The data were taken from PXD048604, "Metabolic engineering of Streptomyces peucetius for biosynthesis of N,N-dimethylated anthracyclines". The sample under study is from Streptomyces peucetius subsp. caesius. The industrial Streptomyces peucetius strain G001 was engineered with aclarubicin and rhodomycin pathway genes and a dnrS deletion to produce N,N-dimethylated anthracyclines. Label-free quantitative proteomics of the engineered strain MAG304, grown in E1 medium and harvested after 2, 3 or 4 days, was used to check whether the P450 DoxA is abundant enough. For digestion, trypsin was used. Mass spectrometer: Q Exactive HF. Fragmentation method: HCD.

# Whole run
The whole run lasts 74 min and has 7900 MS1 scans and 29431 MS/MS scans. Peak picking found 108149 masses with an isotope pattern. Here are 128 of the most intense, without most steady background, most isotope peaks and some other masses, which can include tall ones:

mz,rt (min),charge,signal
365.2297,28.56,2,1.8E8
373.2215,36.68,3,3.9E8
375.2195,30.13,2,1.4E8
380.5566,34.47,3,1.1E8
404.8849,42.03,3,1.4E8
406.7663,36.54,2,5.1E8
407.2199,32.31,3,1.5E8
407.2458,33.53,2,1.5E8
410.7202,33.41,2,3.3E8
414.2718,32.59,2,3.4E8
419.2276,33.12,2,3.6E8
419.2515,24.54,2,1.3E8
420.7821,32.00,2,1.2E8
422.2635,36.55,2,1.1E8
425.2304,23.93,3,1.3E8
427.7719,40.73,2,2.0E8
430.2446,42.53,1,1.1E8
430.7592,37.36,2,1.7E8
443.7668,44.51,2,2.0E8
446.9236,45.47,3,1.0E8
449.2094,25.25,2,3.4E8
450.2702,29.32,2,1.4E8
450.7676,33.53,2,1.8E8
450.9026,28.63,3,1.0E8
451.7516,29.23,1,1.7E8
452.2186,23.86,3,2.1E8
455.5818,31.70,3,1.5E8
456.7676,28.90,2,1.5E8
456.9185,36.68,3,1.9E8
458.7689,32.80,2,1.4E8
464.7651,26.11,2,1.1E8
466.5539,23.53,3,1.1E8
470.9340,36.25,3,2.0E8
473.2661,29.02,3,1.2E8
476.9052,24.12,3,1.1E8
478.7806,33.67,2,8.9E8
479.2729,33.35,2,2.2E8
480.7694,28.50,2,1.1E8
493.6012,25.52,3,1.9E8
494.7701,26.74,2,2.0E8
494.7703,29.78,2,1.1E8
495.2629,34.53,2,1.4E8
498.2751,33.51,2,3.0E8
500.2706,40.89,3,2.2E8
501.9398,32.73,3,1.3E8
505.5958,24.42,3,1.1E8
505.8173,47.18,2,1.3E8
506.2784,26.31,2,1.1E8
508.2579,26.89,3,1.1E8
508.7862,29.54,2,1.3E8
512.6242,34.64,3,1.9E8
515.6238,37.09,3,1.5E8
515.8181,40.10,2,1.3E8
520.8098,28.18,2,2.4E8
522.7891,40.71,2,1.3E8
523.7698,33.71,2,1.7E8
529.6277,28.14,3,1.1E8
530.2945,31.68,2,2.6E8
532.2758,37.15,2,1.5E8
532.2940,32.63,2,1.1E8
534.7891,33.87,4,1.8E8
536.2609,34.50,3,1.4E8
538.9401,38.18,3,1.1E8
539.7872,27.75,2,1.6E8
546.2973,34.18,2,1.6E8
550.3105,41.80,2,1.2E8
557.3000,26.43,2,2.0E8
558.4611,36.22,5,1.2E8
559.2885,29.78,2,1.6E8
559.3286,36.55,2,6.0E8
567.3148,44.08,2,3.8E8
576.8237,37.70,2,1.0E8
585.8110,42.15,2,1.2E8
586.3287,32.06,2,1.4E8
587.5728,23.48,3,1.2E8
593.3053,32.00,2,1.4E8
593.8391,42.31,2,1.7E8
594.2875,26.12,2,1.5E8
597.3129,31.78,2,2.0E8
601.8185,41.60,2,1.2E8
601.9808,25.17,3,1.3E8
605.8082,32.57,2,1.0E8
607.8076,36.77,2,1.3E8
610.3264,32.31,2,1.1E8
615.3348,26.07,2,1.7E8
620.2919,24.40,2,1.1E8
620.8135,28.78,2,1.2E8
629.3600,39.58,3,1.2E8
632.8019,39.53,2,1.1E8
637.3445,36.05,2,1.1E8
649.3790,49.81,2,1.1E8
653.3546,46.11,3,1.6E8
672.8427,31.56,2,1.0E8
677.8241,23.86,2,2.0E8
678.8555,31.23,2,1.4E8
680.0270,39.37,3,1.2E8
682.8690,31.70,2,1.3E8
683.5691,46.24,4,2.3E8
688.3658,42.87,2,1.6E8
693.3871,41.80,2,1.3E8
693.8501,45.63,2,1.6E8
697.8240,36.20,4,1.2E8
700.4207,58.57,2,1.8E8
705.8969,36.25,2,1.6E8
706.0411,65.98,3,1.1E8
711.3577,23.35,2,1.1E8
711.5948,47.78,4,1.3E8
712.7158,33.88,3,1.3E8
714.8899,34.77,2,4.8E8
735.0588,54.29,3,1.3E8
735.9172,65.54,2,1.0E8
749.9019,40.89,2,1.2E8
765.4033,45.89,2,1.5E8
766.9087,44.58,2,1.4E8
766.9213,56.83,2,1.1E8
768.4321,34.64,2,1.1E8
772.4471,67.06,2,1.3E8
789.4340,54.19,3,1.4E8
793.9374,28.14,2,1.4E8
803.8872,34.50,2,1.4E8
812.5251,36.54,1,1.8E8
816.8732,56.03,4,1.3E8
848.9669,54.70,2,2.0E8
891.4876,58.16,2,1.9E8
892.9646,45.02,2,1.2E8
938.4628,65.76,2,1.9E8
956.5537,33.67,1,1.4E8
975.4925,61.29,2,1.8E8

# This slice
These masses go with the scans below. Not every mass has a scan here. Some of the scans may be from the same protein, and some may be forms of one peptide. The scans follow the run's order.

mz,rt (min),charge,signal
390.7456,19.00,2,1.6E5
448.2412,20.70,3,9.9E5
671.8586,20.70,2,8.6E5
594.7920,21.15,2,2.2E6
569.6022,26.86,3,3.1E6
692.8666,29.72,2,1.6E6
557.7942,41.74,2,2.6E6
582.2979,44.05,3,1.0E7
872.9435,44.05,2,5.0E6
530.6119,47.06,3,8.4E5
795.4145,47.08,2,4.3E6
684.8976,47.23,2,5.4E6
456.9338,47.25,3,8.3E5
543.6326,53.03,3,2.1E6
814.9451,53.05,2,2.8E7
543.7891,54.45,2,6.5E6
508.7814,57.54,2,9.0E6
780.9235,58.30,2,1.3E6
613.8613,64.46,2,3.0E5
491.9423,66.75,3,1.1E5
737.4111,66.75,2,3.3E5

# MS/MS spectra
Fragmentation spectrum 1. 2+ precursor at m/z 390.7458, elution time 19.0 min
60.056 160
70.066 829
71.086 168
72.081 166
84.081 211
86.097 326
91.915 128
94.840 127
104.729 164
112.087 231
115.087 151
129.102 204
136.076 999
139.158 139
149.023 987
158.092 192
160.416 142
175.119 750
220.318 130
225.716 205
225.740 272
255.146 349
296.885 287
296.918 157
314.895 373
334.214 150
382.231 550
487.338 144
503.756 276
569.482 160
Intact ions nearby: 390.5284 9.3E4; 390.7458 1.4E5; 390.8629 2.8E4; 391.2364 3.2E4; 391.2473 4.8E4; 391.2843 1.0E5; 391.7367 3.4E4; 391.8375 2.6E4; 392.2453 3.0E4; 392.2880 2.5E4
Proposed peptide: no reliable match

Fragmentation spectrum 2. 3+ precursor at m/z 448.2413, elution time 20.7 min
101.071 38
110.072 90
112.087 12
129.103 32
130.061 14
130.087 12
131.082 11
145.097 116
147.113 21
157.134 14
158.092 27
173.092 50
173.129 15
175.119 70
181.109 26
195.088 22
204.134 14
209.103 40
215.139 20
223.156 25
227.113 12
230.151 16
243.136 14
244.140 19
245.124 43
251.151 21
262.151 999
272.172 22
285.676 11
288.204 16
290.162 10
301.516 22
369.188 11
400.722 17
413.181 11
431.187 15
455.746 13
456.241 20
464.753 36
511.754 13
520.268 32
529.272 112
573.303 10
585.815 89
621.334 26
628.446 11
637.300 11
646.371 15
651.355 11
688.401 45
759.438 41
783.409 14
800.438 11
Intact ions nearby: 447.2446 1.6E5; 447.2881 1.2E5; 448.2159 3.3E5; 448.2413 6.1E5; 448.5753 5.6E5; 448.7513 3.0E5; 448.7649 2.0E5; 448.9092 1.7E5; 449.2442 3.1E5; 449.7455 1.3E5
Proposed peptide: TAIEQTEAARPR, probability 99%
Source protein: TetR/AcrR family transcriptional regulator (OGH68_24145, A0ABY6IBK4)
Marked peaks:
mz,ion
101.07,immonium Q
112.09,immonium R-NH3
145.10,a2
158.09,y1-NH3
173.09,b2
175.12,y1
272.17,y2
285.68,y5++
400.72,y7++
455.75,y8-H2O++
456.24,y8-NH3++
464.75,y8++
520.27,y9-H2O++
529.27,y9++
585.82,y10++
621.33,y11++
783.41,y7-NH3
800.44,y7

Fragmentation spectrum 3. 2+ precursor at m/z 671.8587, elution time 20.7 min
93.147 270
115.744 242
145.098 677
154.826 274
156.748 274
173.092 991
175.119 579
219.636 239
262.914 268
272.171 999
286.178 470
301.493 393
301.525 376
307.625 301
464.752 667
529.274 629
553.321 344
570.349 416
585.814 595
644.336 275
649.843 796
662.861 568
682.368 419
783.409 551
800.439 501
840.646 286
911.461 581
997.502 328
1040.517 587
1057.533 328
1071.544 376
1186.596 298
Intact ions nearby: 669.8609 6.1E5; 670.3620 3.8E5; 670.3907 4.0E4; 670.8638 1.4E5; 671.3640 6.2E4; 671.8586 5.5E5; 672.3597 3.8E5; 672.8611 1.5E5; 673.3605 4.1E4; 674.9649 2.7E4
The same neutral mass as scan 2, in a different charge state and at about the same time. The peaks in common include scan 2's b2, y1, y2, y7, y8++, y9++ and y10++.
Proposed peptide: TAIEQTEAARPR, probability 99%
Source protein: TetR/AcrR family transcriptional regulator (OGH68_24145, A0ABY6IBK4)
Marked peaks:
mz,ion
145.10,a2
173.09,b2
175.12,y1
272.17,y2
286.18,b3
464.75,y8++
529.27,y9++
553.32,y5-NH3
570.35,y5
585.81,y10++
644.34,b6
662.86,precursor-H2O++
682.37,y6-NH3
783.41,y7-NH3
800.44,y7
911.46,y8-NH3
1040.52,y9-NH3
1057.53,y9
1071.54,b10

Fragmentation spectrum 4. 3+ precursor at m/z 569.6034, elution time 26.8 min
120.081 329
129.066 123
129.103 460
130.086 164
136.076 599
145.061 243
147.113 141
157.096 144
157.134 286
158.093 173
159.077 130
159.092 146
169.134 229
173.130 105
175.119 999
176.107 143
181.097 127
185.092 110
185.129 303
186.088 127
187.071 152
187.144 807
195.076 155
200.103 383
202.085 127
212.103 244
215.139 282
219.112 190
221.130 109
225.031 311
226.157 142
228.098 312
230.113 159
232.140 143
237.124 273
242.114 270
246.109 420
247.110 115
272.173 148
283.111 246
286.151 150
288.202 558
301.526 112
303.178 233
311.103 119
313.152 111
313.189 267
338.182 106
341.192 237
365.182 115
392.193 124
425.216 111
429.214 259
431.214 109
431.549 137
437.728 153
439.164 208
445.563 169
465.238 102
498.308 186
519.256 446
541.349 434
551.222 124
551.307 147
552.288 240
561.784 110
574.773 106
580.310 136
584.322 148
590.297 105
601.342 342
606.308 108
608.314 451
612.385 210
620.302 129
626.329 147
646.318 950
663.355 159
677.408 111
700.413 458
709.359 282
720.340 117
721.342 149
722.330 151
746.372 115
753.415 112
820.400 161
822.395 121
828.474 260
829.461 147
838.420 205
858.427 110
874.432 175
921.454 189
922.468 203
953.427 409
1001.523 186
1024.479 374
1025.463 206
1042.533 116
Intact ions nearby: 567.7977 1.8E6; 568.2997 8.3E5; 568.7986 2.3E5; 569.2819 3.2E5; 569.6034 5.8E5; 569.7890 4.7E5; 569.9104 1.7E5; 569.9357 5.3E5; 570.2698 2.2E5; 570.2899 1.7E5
Proposed peptide: unassigned

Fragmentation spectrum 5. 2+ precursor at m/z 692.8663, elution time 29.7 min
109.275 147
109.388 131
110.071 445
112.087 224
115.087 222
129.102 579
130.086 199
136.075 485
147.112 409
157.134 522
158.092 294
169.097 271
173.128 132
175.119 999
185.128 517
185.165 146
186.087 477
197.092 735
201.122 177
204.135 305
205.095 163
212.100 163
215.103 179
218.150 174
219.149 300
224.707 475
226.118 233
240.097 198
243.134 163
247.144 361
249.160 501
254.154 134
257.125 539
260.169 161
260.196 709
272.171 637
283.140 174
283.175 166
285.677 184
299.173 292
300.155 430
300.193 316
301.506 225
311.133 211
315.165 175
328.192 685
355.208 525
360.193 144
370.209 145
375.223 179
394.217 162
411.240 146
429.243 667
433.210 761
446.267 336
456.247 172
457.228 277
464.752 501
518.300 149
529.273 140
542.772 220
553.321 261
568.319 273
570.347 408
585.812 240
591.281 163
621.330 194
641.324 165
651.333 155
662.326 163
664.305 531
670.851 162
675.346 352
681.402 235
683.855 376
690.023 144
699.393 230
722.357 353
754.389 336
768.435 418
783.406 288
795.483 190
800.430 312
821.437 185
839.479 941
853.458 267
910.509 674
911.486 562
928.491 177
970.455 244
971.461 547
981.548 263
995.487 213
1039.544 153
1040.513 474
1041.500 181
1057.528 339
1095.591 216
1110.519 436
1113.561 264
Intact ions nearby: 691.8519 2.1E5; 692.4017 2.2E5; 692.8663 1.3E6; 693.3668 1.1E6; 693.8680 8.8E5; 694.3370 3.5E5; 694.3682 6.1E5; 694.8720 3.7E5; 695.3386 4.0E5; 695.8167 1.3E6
Against scan 3, this peptide measures about 42.02 Da heavier. Shared peaks include scan 3's y1, y2, y5, y7, y8++, y9, y9++ and y10++. Shifted by that mass: that scan's b2 to 215.10, b3 to 328.19, b10 to 1113.56.
Proposed peptide: (ac)-TAIEQTEAARPR, probability 99%
Source protein: TetR/AcrR family transcriptional regulator (OGH68_24145, A0ABY6IBK4)
Marked peaks:
mz,ion
112.09,immonium R-NH3
158.09,y1-NH3
175.12,y1
197.09,b2-H2O
215.10,b2
272.17,y2
300.19,a3
328.19,b3
411.24,y3-NH3
456.25,y8-NH3++
457.23,b4
464.75,y8++
529.27,y9++
553.32,y5-NH3
570.35,y5
585.81,y10++
621.33,y11++
683.86,precursor-H2O++
699.39,y6
783.41,y7-NH3
800.43,y7
911.49,y8-NH3
928.49,y8
1039.54,y9-H2O
1040.51,y9-NH3
1057.53,y9
1113.56,b10

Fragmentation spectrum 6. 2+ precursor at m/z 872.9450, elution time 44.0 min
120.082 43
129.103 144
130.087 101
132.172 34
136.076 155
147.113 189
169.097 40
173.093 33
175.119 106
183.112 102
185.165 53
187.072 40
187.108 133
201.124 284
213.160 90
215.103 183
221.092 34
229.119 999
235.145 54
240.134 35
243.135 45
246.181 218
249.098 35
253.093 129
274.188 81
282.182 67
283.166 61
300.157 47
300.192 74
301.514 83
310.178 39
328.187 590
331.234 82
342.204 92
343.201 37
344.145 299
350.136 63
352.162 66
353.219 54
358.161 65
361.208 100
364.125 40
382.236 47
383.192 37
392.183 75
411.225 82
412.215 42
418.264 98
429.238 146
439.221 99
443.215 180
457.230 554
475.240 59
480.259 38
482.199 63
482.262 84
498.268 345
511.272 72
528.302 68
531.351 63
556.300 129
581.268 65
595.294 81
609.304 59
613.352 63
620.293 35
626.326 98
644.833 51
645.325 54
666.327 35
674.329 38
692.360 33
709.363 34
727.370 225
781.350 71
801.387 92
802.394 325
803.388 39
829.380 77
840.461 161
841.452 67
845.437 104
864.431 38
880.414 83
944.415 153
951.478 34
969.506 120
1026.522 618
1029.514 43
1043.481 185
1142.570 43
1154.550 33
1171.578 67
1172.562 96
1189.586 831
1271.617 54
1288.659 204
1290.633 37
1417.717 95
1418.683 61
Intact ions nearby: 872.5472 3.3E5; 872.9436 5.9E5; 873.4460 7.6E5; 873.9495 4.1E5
Proposed peptide: LDVEVYGEITQHDVK, probability 99%
Source protein: D-3-phosphoglycerate dehydrogenase (serA, A0ABY6IC59)
Marked peaks:
mz,ion
129.10,y1-H2O
130.09,y1-NH3
136.08,immonium Y
147.11,y1
187.07,int. GE
187.11,int. DV-CO
201.12,a2
215.10,int. DV
221.09,int. YG
229.12,b2
243.14,int. EI
246.18,y2
253.09,int. HD
300.16,int. GEI
300.19,a3
310.18,b3-H2O
328.19,b3
343.20,y3-H2O
344.15,int. DVE
350.14,int. YGE
352.16,int. HDV
361.21,y3
392.18,int. EVY
412.22,y7-NH3++
429.24,a4
439.22,b4-H2O
443.22,int. DVEV
457.23,b4
480.26,y4-H2O
482.20,int. TQHD
498.27,y4
528.30,a5
556.30,b5
595.29,y10++
609.30,y5-NH3
626.33,y5
644.83,y11++
727.37,y6
840.46,y7
864.43,precursor-NH3++
951.48,y8-H2O
969.51,y8
1026.52,y9
1171.58,y10-H2O
1172.56,y10-NH3
1189.59,y10
1271.62,y11-NH3
1288.66,y11

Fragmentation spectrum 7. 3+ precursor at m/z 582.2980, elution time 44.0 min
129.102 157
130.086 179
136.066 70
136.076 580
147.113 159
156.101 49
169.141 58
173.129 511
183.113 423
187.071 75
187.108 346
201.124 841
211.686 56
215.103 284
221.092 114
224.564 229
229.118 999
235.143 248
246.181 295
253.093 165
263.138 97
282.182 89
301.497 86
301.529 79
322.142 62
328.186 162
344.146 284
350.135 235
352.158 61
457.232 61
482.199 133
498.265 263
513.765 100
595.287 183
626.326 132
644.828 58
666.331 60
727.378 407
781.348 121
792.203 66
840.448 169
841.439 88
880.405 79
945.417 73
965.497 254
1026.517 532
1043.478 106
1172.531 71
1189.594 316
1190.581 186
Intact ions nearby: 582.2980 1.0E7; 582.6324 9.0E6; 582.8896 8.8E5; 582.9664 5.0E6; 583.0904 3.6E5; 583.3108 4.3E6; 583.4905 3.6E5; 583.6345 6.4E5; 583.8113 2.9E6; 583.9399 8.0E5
The same neutral mass as scan 6, at another charge and at about the same time. The peaks in common include scan 6's y4, y5, y6, y7, y9, y10, y10++ and y11++.
Proposed peptide: LDVEVYGEITQHDVK, probability 99%
Source protein: D-3-phosphoglycerate dehydrogenase (serA, A0ABY6IC59)
Marked peaks:
mz,ion
129.10,y1-H2O
130.09,y1-NH3
136.08,immonium Y
147.11,y1
187.07,int. GE
187.11,int. DV-CO
201.12,a2
215.10,int. DV
221.09,int. YG
229.12,b2
235.14,int. VY-CO
246.18,y2
253.09,int. HD
263.14,int. VY
328.19,b3
344.15,int. DVE
350.14,int. YGE
457.23,b4
482.20,int. TQHD
498.27,y4
513.77,y9++
595.29,y10++
626.33,y5
644.83,y11++
727.38,y6
840.45,y7
1026.52,y9
1189.59,y10

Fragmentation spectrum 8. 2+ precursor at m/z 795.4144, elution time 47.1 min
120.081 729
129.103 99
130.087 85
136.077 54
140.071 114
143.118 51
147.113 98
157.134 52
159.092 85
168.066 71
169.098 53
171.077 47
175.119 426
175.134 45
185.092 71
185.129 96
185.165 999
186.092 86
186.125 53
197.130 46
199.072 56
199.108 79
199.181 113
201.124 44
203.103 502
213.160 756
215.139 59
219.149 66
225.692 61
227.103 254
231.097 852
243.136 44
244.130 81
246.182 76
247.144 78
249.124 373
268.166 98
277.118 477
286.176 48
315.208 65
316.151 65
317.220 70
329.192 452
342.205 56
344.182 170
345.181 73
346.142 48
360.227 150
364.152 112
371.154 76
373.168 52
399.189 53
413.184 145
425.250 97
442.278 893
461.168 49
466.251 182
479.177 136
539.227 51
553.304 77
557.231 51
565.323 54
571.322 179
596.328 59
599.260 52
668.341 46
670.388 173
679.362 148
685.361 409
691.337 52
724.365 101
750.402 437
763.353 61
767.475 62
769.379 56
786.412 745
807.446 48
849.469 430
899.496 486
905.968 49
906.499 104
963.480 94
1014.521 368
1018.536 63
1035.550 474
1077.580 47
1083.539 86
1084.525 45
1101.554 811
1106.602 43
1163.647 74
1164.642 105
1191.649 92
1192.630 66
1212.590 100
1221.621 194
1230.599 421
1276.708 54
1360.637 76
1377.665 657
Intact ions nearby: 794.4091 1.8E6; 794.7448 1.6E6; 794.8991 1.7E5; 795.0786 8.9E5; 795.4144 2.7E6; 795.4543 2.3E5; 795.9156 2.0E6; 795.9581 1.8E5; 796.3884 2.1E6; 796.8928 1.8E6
Proposed peptide: LVFESDLTNEPAVR, probability 99%
Source protein: TetR/AcrR family transcriptional regulator (OGH68_24145, A0ABY6IBK4)
Marked peaks:
mz,ion
120.08,immonium F
169.10,int. PA
175.12,y1
185.17,a2
197.13,int. LT-H2O
199.11,int. EP-CO
213.16,b2
215.14,int. LT
219.15,int. VF-CO
227.10,int. EP
247.14,int. VF
249.12,int. FE-CO
268.17,int. PAV
277.12,int. FE
316.15,int. SDL
346.14,int. FES-H2O
360.23,b3
364.15,int. FES
425.25,y4-NH3
442.28,y4
479.18,int. FESD
553.30,y5-H2O
571.32,y5
668.34,y6-NH3
685.36,y6
691.34,b6
769.38,y7-NH3
786.41,y7
899.50,y8
1014.52,y9
1083.54,y10-H2O
1084.53,y10-NH3
1101.55,y10
1212.59,y11-H2O
1230.60,y11
1360.64,y12-NH3
1377.67,y12
Likely co-fragmented peptide: GSPEWWVANVHPGR (2+, m/z 796.39): y3 329.19, b4 371.15, y4 466.25, y5 565.32, y6 679.36, y7 750.40, y8 849.47, y9 1035.55, y10 1221.62

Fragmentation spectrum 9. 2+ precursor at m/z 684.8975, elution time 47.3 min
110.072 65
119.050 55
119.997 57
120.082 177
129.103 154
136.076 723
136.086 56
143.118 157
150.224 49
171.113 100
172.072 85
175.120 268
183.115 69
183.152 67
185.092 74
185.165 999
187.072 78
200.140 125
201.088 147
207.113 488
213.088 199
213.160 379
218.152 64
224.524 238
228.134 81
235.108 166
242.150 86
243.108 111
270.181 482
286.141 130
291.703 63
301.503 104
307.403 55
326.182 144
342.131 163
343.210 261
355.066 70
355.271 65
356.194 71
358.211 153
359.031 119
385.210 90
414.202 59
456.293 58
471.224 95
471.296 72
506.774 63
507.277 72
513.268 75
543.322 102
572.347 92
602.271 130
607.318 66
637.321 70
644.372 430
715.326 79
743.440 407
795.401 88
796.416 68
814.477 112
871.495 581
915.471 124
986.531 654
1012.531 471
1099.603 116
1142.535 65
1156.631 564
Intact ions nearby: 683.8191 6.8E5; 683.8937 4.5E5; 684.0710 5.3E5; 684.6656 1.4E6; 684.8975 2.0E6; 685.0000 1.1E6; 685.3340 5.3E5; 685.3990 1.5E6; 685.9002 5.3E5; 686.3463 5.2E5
Proposed peptide: IVGLDGAVTSLPAR, probability 99%
Marked peaks:
mz,ion
143.12,int. GL-CO
171.11,int. GL
175.12,y1
185.17,a2
213.16,b2
228.13,int. GAV
270.18,b3
286.14,int. GLD
326.18,y3-NH3
343.21,y3
385.21,int. VGLD
456.29,y4
543.32,y5
644.37,y6
743.44,y7
814.48,y8
871.50,y9
986.53,y10
1099.60,y11
1156.63,y12

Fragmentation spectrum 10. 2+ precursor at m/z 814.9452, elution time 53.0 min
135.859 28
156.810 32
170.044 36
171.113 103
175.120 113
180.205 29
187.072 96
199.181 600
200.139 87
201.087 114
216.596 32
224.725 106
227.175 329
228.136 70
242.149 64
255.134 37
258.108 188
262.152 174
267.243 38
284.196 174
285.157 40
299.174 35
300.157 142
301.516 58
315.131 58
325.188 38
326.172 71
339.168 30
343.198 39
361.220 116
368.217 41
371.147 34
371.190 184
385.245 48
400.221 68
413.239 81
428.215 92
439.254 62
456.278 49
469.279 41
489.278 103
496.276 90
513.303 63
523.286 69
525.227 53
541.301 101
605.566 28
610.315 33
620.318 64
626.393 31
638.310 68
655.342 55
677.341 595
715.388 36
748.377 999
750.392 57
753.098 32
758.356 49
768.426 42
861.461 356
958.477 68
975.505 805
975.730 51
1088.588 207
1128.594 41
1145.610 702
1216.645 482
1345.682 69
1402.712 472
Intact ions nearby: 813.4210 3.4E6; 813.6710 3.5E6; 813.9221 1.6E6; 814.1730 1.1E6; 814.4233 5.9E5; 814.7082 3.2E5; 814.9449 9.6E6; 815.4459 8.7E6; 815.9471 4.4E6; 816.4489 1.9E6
Proposed peptide: ILGEAGLNIAGMQVSR, probability 99%
Source protein: D-3-phosphoglycerate dehydrogenase (serA, A0ABY6IC59)
Marked peaks:
mz,ion
171.11,int. LG
175.12,y1
187.07,int. GE
199.18,a2
200.14,int. LN-CO
201.09,int. EA
227.18,b2
228.14,int. LN
242.15,int. AGL
258.11,int. GEA
262.15,y2
284.20,b3
285.16,int. GLN
299.17,int. NIA
300.16,int. LGE
315.13,int. GEAG
361.22,y3
371.19,int. LGEA
385.25,a4
413.24,b4
489.28,y4
513.30,a6
523.29,b6-H2O
541.30,b6
620.32,y5
677.34,y6
748.38,y7
768.43,b8
861.46,y8
958.48,y9-NH3
975.51,y9
1088.59,y10
1145.61,y11
1216.65,y12
1345.68,y13
1402.71,y14

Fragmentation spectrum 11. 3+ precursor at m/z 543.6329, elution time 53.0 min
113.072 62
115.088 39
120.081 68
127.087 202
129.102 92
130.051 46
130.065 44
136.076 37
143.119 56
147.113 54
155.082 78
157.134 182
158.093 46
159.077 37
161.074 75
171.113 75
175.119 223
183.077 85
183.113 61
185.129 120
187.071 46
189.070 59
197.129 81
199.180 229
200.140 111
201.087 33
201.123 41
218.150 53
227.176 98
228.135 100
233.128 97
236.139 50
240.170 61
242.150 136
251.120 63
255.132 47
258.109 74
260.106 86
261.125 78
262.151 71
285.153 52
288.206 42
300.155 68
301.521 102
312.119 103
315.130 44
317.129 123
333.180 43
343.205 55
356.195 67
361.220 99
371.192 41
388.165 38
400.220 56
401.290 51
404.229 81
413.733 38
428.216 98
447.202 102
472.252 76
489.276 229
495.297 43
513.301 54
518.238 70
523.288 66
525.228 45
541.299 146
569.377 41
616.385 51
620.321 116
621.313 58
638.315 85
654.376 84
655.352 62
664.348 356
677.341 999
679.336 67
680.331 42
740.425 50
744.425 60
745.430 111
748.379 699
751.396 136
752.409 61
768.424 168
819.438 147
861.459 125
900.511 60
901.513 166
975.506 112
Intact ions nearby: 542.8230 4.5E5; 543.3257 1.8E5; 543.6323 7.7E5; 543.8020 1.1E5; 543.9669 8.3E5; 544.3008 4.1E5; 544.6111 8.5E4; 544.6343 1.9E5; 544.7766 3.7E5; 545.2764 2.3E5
Same neutral mass as scan 10, in a different charge state and at about the same time. Shared peaks include that scan's y2, y3, y4, y5, y6, y7, y8 and y9.
Proposed peptide: ILGEAGLNIAGMQVSR, probability 99%
Source protein: D-3-phosphoglycerate dehydrogenase (serA, A0ABY6IC59)
Marked peaks:
mz,ion
143.12,int. LG-CO
158.09,y1-NH3
159.08,int. GE-CO
161.07,int. GM-CO
171.11,int. LG
175.12,y1
183.08,int. EA-H2O
187.07,int. GE
189.07,int. GM
199.18,a2
200.14,int. LN-CO
201.09,int. EA
227.18,b2
228.14,int. LN
236.14,y4-H2O++
258.11,int. GEA
260.11,int. MQ
262.15,y2
285.15,int. GLN
300.16,int. LGE
315.13,int. GEAG
317.13,int. GMQ
343.21,y3-H2O
356.20,int. AGLN
361.22,y3
371.19,int. LGEA
388.17,int. AGMQ
472.25,y4-NH3
489.28,y4
513.30,a6
523.29,b6-H2O
541.30,b6
620.32,y5
654.38,b7
664.35,y13-H2O++
677.34,y6
748.38,y7
751.40,b8-NH3
768.42,b8
861.46,y8
975.51,y9
Likely co-fragmented peptide: ALGVEVDLLR (2+, m/z 542.82): b2 185.13, b3 242.15, y2 288.21, y3 401.29, y6 744.43, y8 900.51

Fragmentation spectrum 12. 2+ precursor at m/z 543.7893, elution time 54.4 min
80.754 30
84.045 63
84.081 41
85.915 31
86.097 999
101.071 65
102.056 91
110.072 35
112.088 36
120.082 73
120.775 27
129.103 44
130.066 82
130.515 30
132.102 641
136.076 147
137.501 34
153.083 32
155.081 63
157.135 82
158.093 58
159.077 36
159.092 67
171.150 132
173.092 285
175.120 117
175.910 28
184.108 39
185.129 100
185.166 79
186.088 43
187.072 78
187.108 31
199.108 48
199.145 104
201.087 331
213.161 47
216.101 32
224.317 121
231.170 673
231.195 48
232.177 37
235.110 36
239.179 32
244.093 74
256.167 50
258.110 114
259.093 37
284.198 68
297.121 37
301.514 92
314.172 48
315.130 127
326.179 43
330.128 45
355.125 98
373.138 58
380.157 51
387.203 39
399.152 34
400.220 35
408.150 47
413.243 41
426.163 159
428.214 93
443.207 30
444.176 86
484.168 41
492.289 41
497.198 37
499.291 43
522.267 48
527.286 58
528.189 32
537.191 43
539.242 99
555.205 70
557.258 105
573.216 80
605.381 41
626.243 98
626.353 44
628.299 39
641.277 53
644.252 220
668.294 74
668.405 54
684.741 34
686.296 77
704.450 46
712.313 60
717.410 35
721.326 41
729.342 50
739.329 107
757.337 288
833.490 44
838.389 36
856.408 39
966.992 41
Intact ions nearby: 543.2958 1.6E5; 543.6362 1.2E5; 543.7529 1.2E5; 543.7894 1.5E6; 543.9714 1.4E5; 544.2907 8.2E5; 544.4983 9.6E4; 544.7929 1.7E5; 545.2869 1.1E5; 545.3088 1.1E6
Proposed peptide: AEEGGEALVVL, probability 99%
Source protein: D-3-phosphoglycerate dehydrogenase (serA, A0ABY6IC59)
Marked peaks:
mz,ion
84.05,immonium E-H2O
86.10,immonium L/I
102.06,immonium E
132.10,y1
157.14,int. AL-CO
159.08,int. EG-CO
171.15,int. VV-CO
173.09,a2
185.13,int. AL
187.07,int. EG
199.15,int. VV
201.09,b2
213.16,y2-H2O
231.17,y2
244.09,int. EGG
258.11,int. GEA
259.09,int. EE
284.20,int. ALV
314.17,int. EAL
315.13,int. GGEA
330.13,b3
373.14,int. EEGG
426.16,b5-H2O
444.18,b5
555.21,b6-H2O
573.22,b6
626.24,b7-H2O
644.25,b7
729.34,a8
739.33,b8-H2O
757.34,b8
838.39,b9-H2O
856.41,b9

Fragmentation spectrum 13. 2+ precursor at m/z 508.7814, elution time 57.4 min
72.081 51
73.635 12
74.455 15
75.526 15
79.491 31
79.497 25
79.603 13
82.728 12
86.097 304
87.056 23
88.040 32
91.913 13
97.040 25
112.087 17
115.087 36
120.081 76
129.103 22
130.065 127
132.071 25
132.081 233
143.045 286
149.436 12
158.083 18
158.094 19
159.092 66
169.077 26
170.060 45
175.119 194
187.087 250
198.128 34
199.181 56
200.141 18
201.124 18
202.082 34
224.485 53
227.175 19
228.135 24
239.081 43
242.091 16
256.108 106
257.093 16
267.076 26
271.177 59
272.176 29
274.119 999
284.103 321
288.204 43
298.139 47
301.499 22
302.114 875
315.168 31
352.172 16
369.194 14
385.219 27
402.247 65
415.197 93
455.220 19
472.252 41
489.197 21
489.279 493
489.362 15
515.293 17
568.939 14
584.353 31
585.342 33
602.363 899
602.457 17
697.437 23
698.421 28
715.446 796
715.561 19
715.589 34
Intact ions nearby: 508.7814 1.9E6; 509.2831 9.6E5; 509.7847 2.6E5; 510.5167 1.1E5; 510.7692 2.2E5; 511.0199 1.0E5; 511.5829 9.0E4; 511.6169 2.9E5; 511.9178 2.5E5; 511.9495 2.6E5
Proposed peptide: DWLLSNLR, probability 99%
Marked peaks:
mz,ion
86.10,immonium L/I
87.06,immonium N
88.04,a1
112.09,immonium R-NH3
158.09,y1-NH3
159.09,immonium W
175.12,y1
199.18,int. LL-CO
200.14,int. NL-CO
201.12,int. LS
202.08,int. SN
227.18,int. LL
228.14,int. NL
271.18,y2-NH3
274.12,a2
284.10,b2-H2O
288.20,y2
302.11,b2
315.17,int. LSN
385.22,y3-NH3
402.25,y3
415.20,b3
472.25,y4-NH3
489.28,y4
584.35,y5-H2O
585.34,y5-NH3
602.36,y5
697.44,y6-H2O
698.42,y6-NH3
715.45,y6

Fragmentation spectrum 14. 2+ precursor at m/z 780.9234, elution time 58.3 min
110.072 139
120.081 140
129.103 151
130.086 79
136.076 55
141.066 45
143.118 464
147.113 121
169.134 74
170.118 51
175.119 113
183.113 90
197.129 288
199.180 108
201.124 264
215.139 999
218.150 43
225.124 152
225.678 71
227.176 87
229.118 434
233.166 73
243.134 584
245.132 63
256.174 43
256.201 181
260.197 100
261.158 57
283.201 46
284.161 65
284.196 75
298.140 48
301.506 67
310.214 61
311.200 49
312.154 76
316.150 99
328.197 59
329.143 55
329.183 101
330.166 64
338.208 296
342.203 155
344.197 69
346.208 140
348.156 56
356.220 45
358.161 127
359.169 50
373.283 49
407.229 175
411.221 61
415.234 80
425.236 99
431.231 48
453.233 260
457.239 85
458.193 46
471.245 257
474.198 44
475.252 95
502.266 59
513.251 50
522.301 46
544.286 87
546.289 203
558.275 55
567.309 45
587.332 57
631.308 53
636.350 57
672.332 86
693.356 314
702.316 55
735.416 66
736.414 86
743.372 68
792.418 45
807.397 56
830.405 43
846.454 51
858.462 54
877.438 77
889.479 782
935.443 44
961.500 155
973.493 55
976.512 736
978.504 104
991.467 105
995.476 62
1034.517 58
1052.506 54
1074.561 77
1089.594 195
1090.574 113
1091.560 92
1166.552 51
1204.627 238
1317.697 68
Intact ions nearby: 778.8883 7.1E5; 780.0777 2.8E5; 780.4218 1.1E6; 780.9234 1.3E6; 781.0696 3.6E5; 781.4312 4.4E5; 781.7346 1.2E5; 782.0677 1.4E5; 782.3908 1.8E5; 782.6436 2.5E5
Proposed peptide: ELLDISPVFAEQAK selected as M+1, probability 99%
Marked peaks:
mz,ion
120.08,immonium F
129.10,y1-H2O
130.09,y1-NH3
147.11,y1
169.13,int. PV-CO
197.13,int. PV
199.18,int. LL-CO
201.12,y2-NH3
215.14,a2
218.15,y2
225.12,b2-H2O
227.18,int. LL
229.12,int. LD
243.13,b2
284.16,int. SPV
298.14,int. DIS-H2O
316.15,int. DIS
328.20,y3-H2O
329.14,int. AEQ
329.18,y3-NH3
338.21,b3-H2O
342.20,int. LLD
344.20,int. PVF
346.21,y3
348.16,int. FAE
356.22,b3
415.23,int. PVFA
431.23,int. SPVF
453.23,b4-H2O
457.24,y4-H2O
471.25,b4
475.25,y4
546.29,y5
672.33,int. PVFAEQ
693.36,y6
792.42,y7
889.48,y8
976.51,y9
1089.59,y10
1204.63,y11
1317.70,y12

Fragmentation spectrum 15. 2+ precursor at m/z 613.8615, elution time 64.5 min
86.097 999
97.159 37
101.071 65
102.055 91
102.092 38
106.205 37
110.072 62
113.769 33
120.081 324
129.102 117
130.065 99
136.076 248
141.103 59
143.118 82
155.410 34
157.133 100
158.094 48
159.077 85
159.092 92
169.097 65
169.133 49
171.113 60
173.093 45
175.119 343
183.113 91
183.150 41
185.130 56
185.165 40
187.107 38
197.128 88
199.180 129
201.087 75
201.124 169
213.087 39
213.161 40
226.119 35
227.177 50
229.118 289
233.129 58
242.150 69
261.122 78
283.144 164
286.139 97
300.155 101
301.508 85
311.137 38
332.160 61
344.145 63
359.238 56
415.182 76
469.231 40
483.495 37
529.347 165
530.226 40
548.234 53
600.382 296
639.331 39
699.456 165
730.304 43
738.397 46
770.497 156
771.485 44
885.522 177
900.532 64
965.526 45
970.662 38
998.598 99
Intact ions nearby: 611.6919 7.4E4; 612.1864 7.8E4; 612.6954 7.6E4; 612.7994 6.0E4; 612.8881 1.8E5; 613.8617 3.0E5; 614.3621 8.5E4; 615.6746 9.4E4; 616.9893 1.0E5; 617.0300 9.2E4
Proposed peptide: LDLDAVAGILAR, probability 99%
Marked peaks:
mz,ion
86.10,immonium L/I
143.12,int. AV-CO
157.13,int. LA-CO
158.09,y1-NH3
171.11,int. AV
175.12,y1
185.13,int. LA
199.18,int. IL-CO
201.12,a2
227.18,int. IL
229.12,b2
242.15,int. AVA
286.14,int. DAV
300.16,int. LDA
344.15,int. DLD
359.24,y3
415.18,int. DLDA
529.35,y5
600.38,y6
699.46,y7
770.50,y8
885.52,y9
998.60,y10

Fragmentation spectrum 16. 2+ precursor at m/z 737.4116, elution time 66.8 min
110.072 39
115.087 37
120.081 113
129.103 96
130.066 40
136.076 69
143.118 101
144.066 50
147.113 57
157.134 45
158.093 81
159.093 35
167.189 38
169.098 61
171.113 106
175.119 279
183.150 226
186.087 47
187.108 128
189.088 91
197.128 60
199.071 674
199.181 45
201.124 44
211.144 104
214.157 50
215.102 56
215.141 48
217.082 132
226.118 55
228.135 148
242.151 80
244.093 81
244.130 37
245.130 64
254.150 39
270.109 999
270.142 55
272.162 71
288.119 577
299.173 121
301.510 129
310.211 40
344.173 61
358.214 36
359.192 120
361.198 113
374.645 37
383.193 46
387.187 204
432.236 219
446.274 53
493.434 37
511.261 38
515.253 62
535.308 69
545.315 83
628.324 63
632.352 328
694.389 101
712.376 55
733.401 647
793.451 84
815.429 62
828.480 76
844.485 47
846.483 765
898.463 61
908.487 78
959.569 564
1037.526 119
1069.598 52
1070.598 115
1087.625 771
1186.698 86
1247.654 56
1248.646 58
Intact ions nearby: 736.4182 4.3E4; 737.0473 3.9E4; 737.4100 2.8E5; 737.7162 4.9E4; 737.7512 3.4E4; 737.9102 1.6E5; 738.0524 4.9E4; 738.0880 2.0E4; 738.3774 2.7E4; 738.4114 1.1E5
Proposed peptide: DTAVQLLTSLAWR, probability 99%
Source protein: TetR/AcrR family transcriptional regulator (OGH68_24145, A0ABY6IBK4)
Marked peaks:
mz,ion
143.12,int. AV-CO
158.09,y1-NH3
159.09,immonium W
171.11,int. AV
175.12,y1
189.09,a2
197.13,int. LT-H2O
199.07,b2-H2O
201.12,int. SL
214.16,int. QL-CO
215.14,int. LT
217.08,b2
228.14,int. VQ
242.15,int. QL
254.15,int. TAV-H2O
270.11,b3-H2O
272.16,int. TAV
288.12,b3
299.17,int. AVQ
344.17,y2-NH3
359.19,a4
361.20,y2
387.19,b4
432.24,y3
535.31,y9-H2O++
545.32,y4
628.32,b6
632.35,y5
733.40,y6
828.48,y7-H2O
846.48,y7
959.57,y8
1070.60,y9-NH3
1087.63,y9
1186.70,y10

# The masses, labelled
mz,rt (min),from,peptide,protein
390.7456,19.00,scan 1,unassigned,-
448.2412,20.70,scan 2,TAIEQTEAARPR,TetR/AcrR family transcriptional regulator (A0ABY6IBK4)
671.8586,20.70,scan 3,TAIEQTEAARPR,TetR/AcrR family transcriptional regulator (A0ABY6IBK4)
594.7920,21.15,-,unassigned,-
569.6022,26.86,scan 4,unassigned,-
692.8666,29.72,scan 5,(ac)-TAIEQTEAARPR,TetR/AcrR family transcriptional regulator (A0ABY6IBK4)
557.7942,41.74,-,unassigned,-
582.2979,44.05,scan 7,LDVEVYGEITQHDVK,serA
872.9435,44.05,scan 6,LDVEVYGEITQHDVK,serA
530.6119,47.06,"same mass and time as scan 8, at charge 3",LVFESDLTNEPAVR,TetR/AcrR family transcriptional regulator (A0ABY6IBK4)
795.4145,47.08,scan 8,LVFESDLTNEPAVR,TetR/AcrR family transcriptional regulator (A0ABY6IBK4)
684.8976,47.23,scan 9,IVGLDGAVTSLPAR,-
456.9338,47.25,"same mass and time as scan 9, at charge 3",IVGLDGAVTSLPAR,-
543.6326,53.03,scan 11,ILGEAGLNIAGMQVSR,serA
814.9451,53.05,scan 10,ILGEAGLNIAGMQVSR,serA
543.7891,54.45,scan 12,AEEGGEALVVL,serA
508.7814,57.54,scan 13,DWLLSNLR,-
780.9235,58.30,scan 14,ELLDISPVFAEQAK selected as M+1,-
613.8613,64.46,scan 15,LDLDAVAGILAR,-
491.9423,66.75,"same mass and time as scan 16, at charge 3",DTAVQLLTSLAWR,TetR/AcrR family transcriptional regulator (A0ABY6IBK4)
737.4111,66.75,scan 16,DTAVQLLTSLAWR,TetR/AcrR family transcriptional regulator (A0ABY6IBK4)

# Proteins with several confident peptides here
- Scans 2, 3, 5, 8 and 16: 3 peptides of TetR/AcrR family transcriptional regulator (OGH68_24145, A0ABY6IBK4). These scans cover residues 2-13, 118-131 and 188-200 of its 214 residues.
- Scans 6, 7, 10, 11 and 12: 3 peptides of D-3-phosphoglycerate dehydrogenase (serA, A0ABY6IC59). These scans cover residues 349-363 and 474-500 of its 530 residues.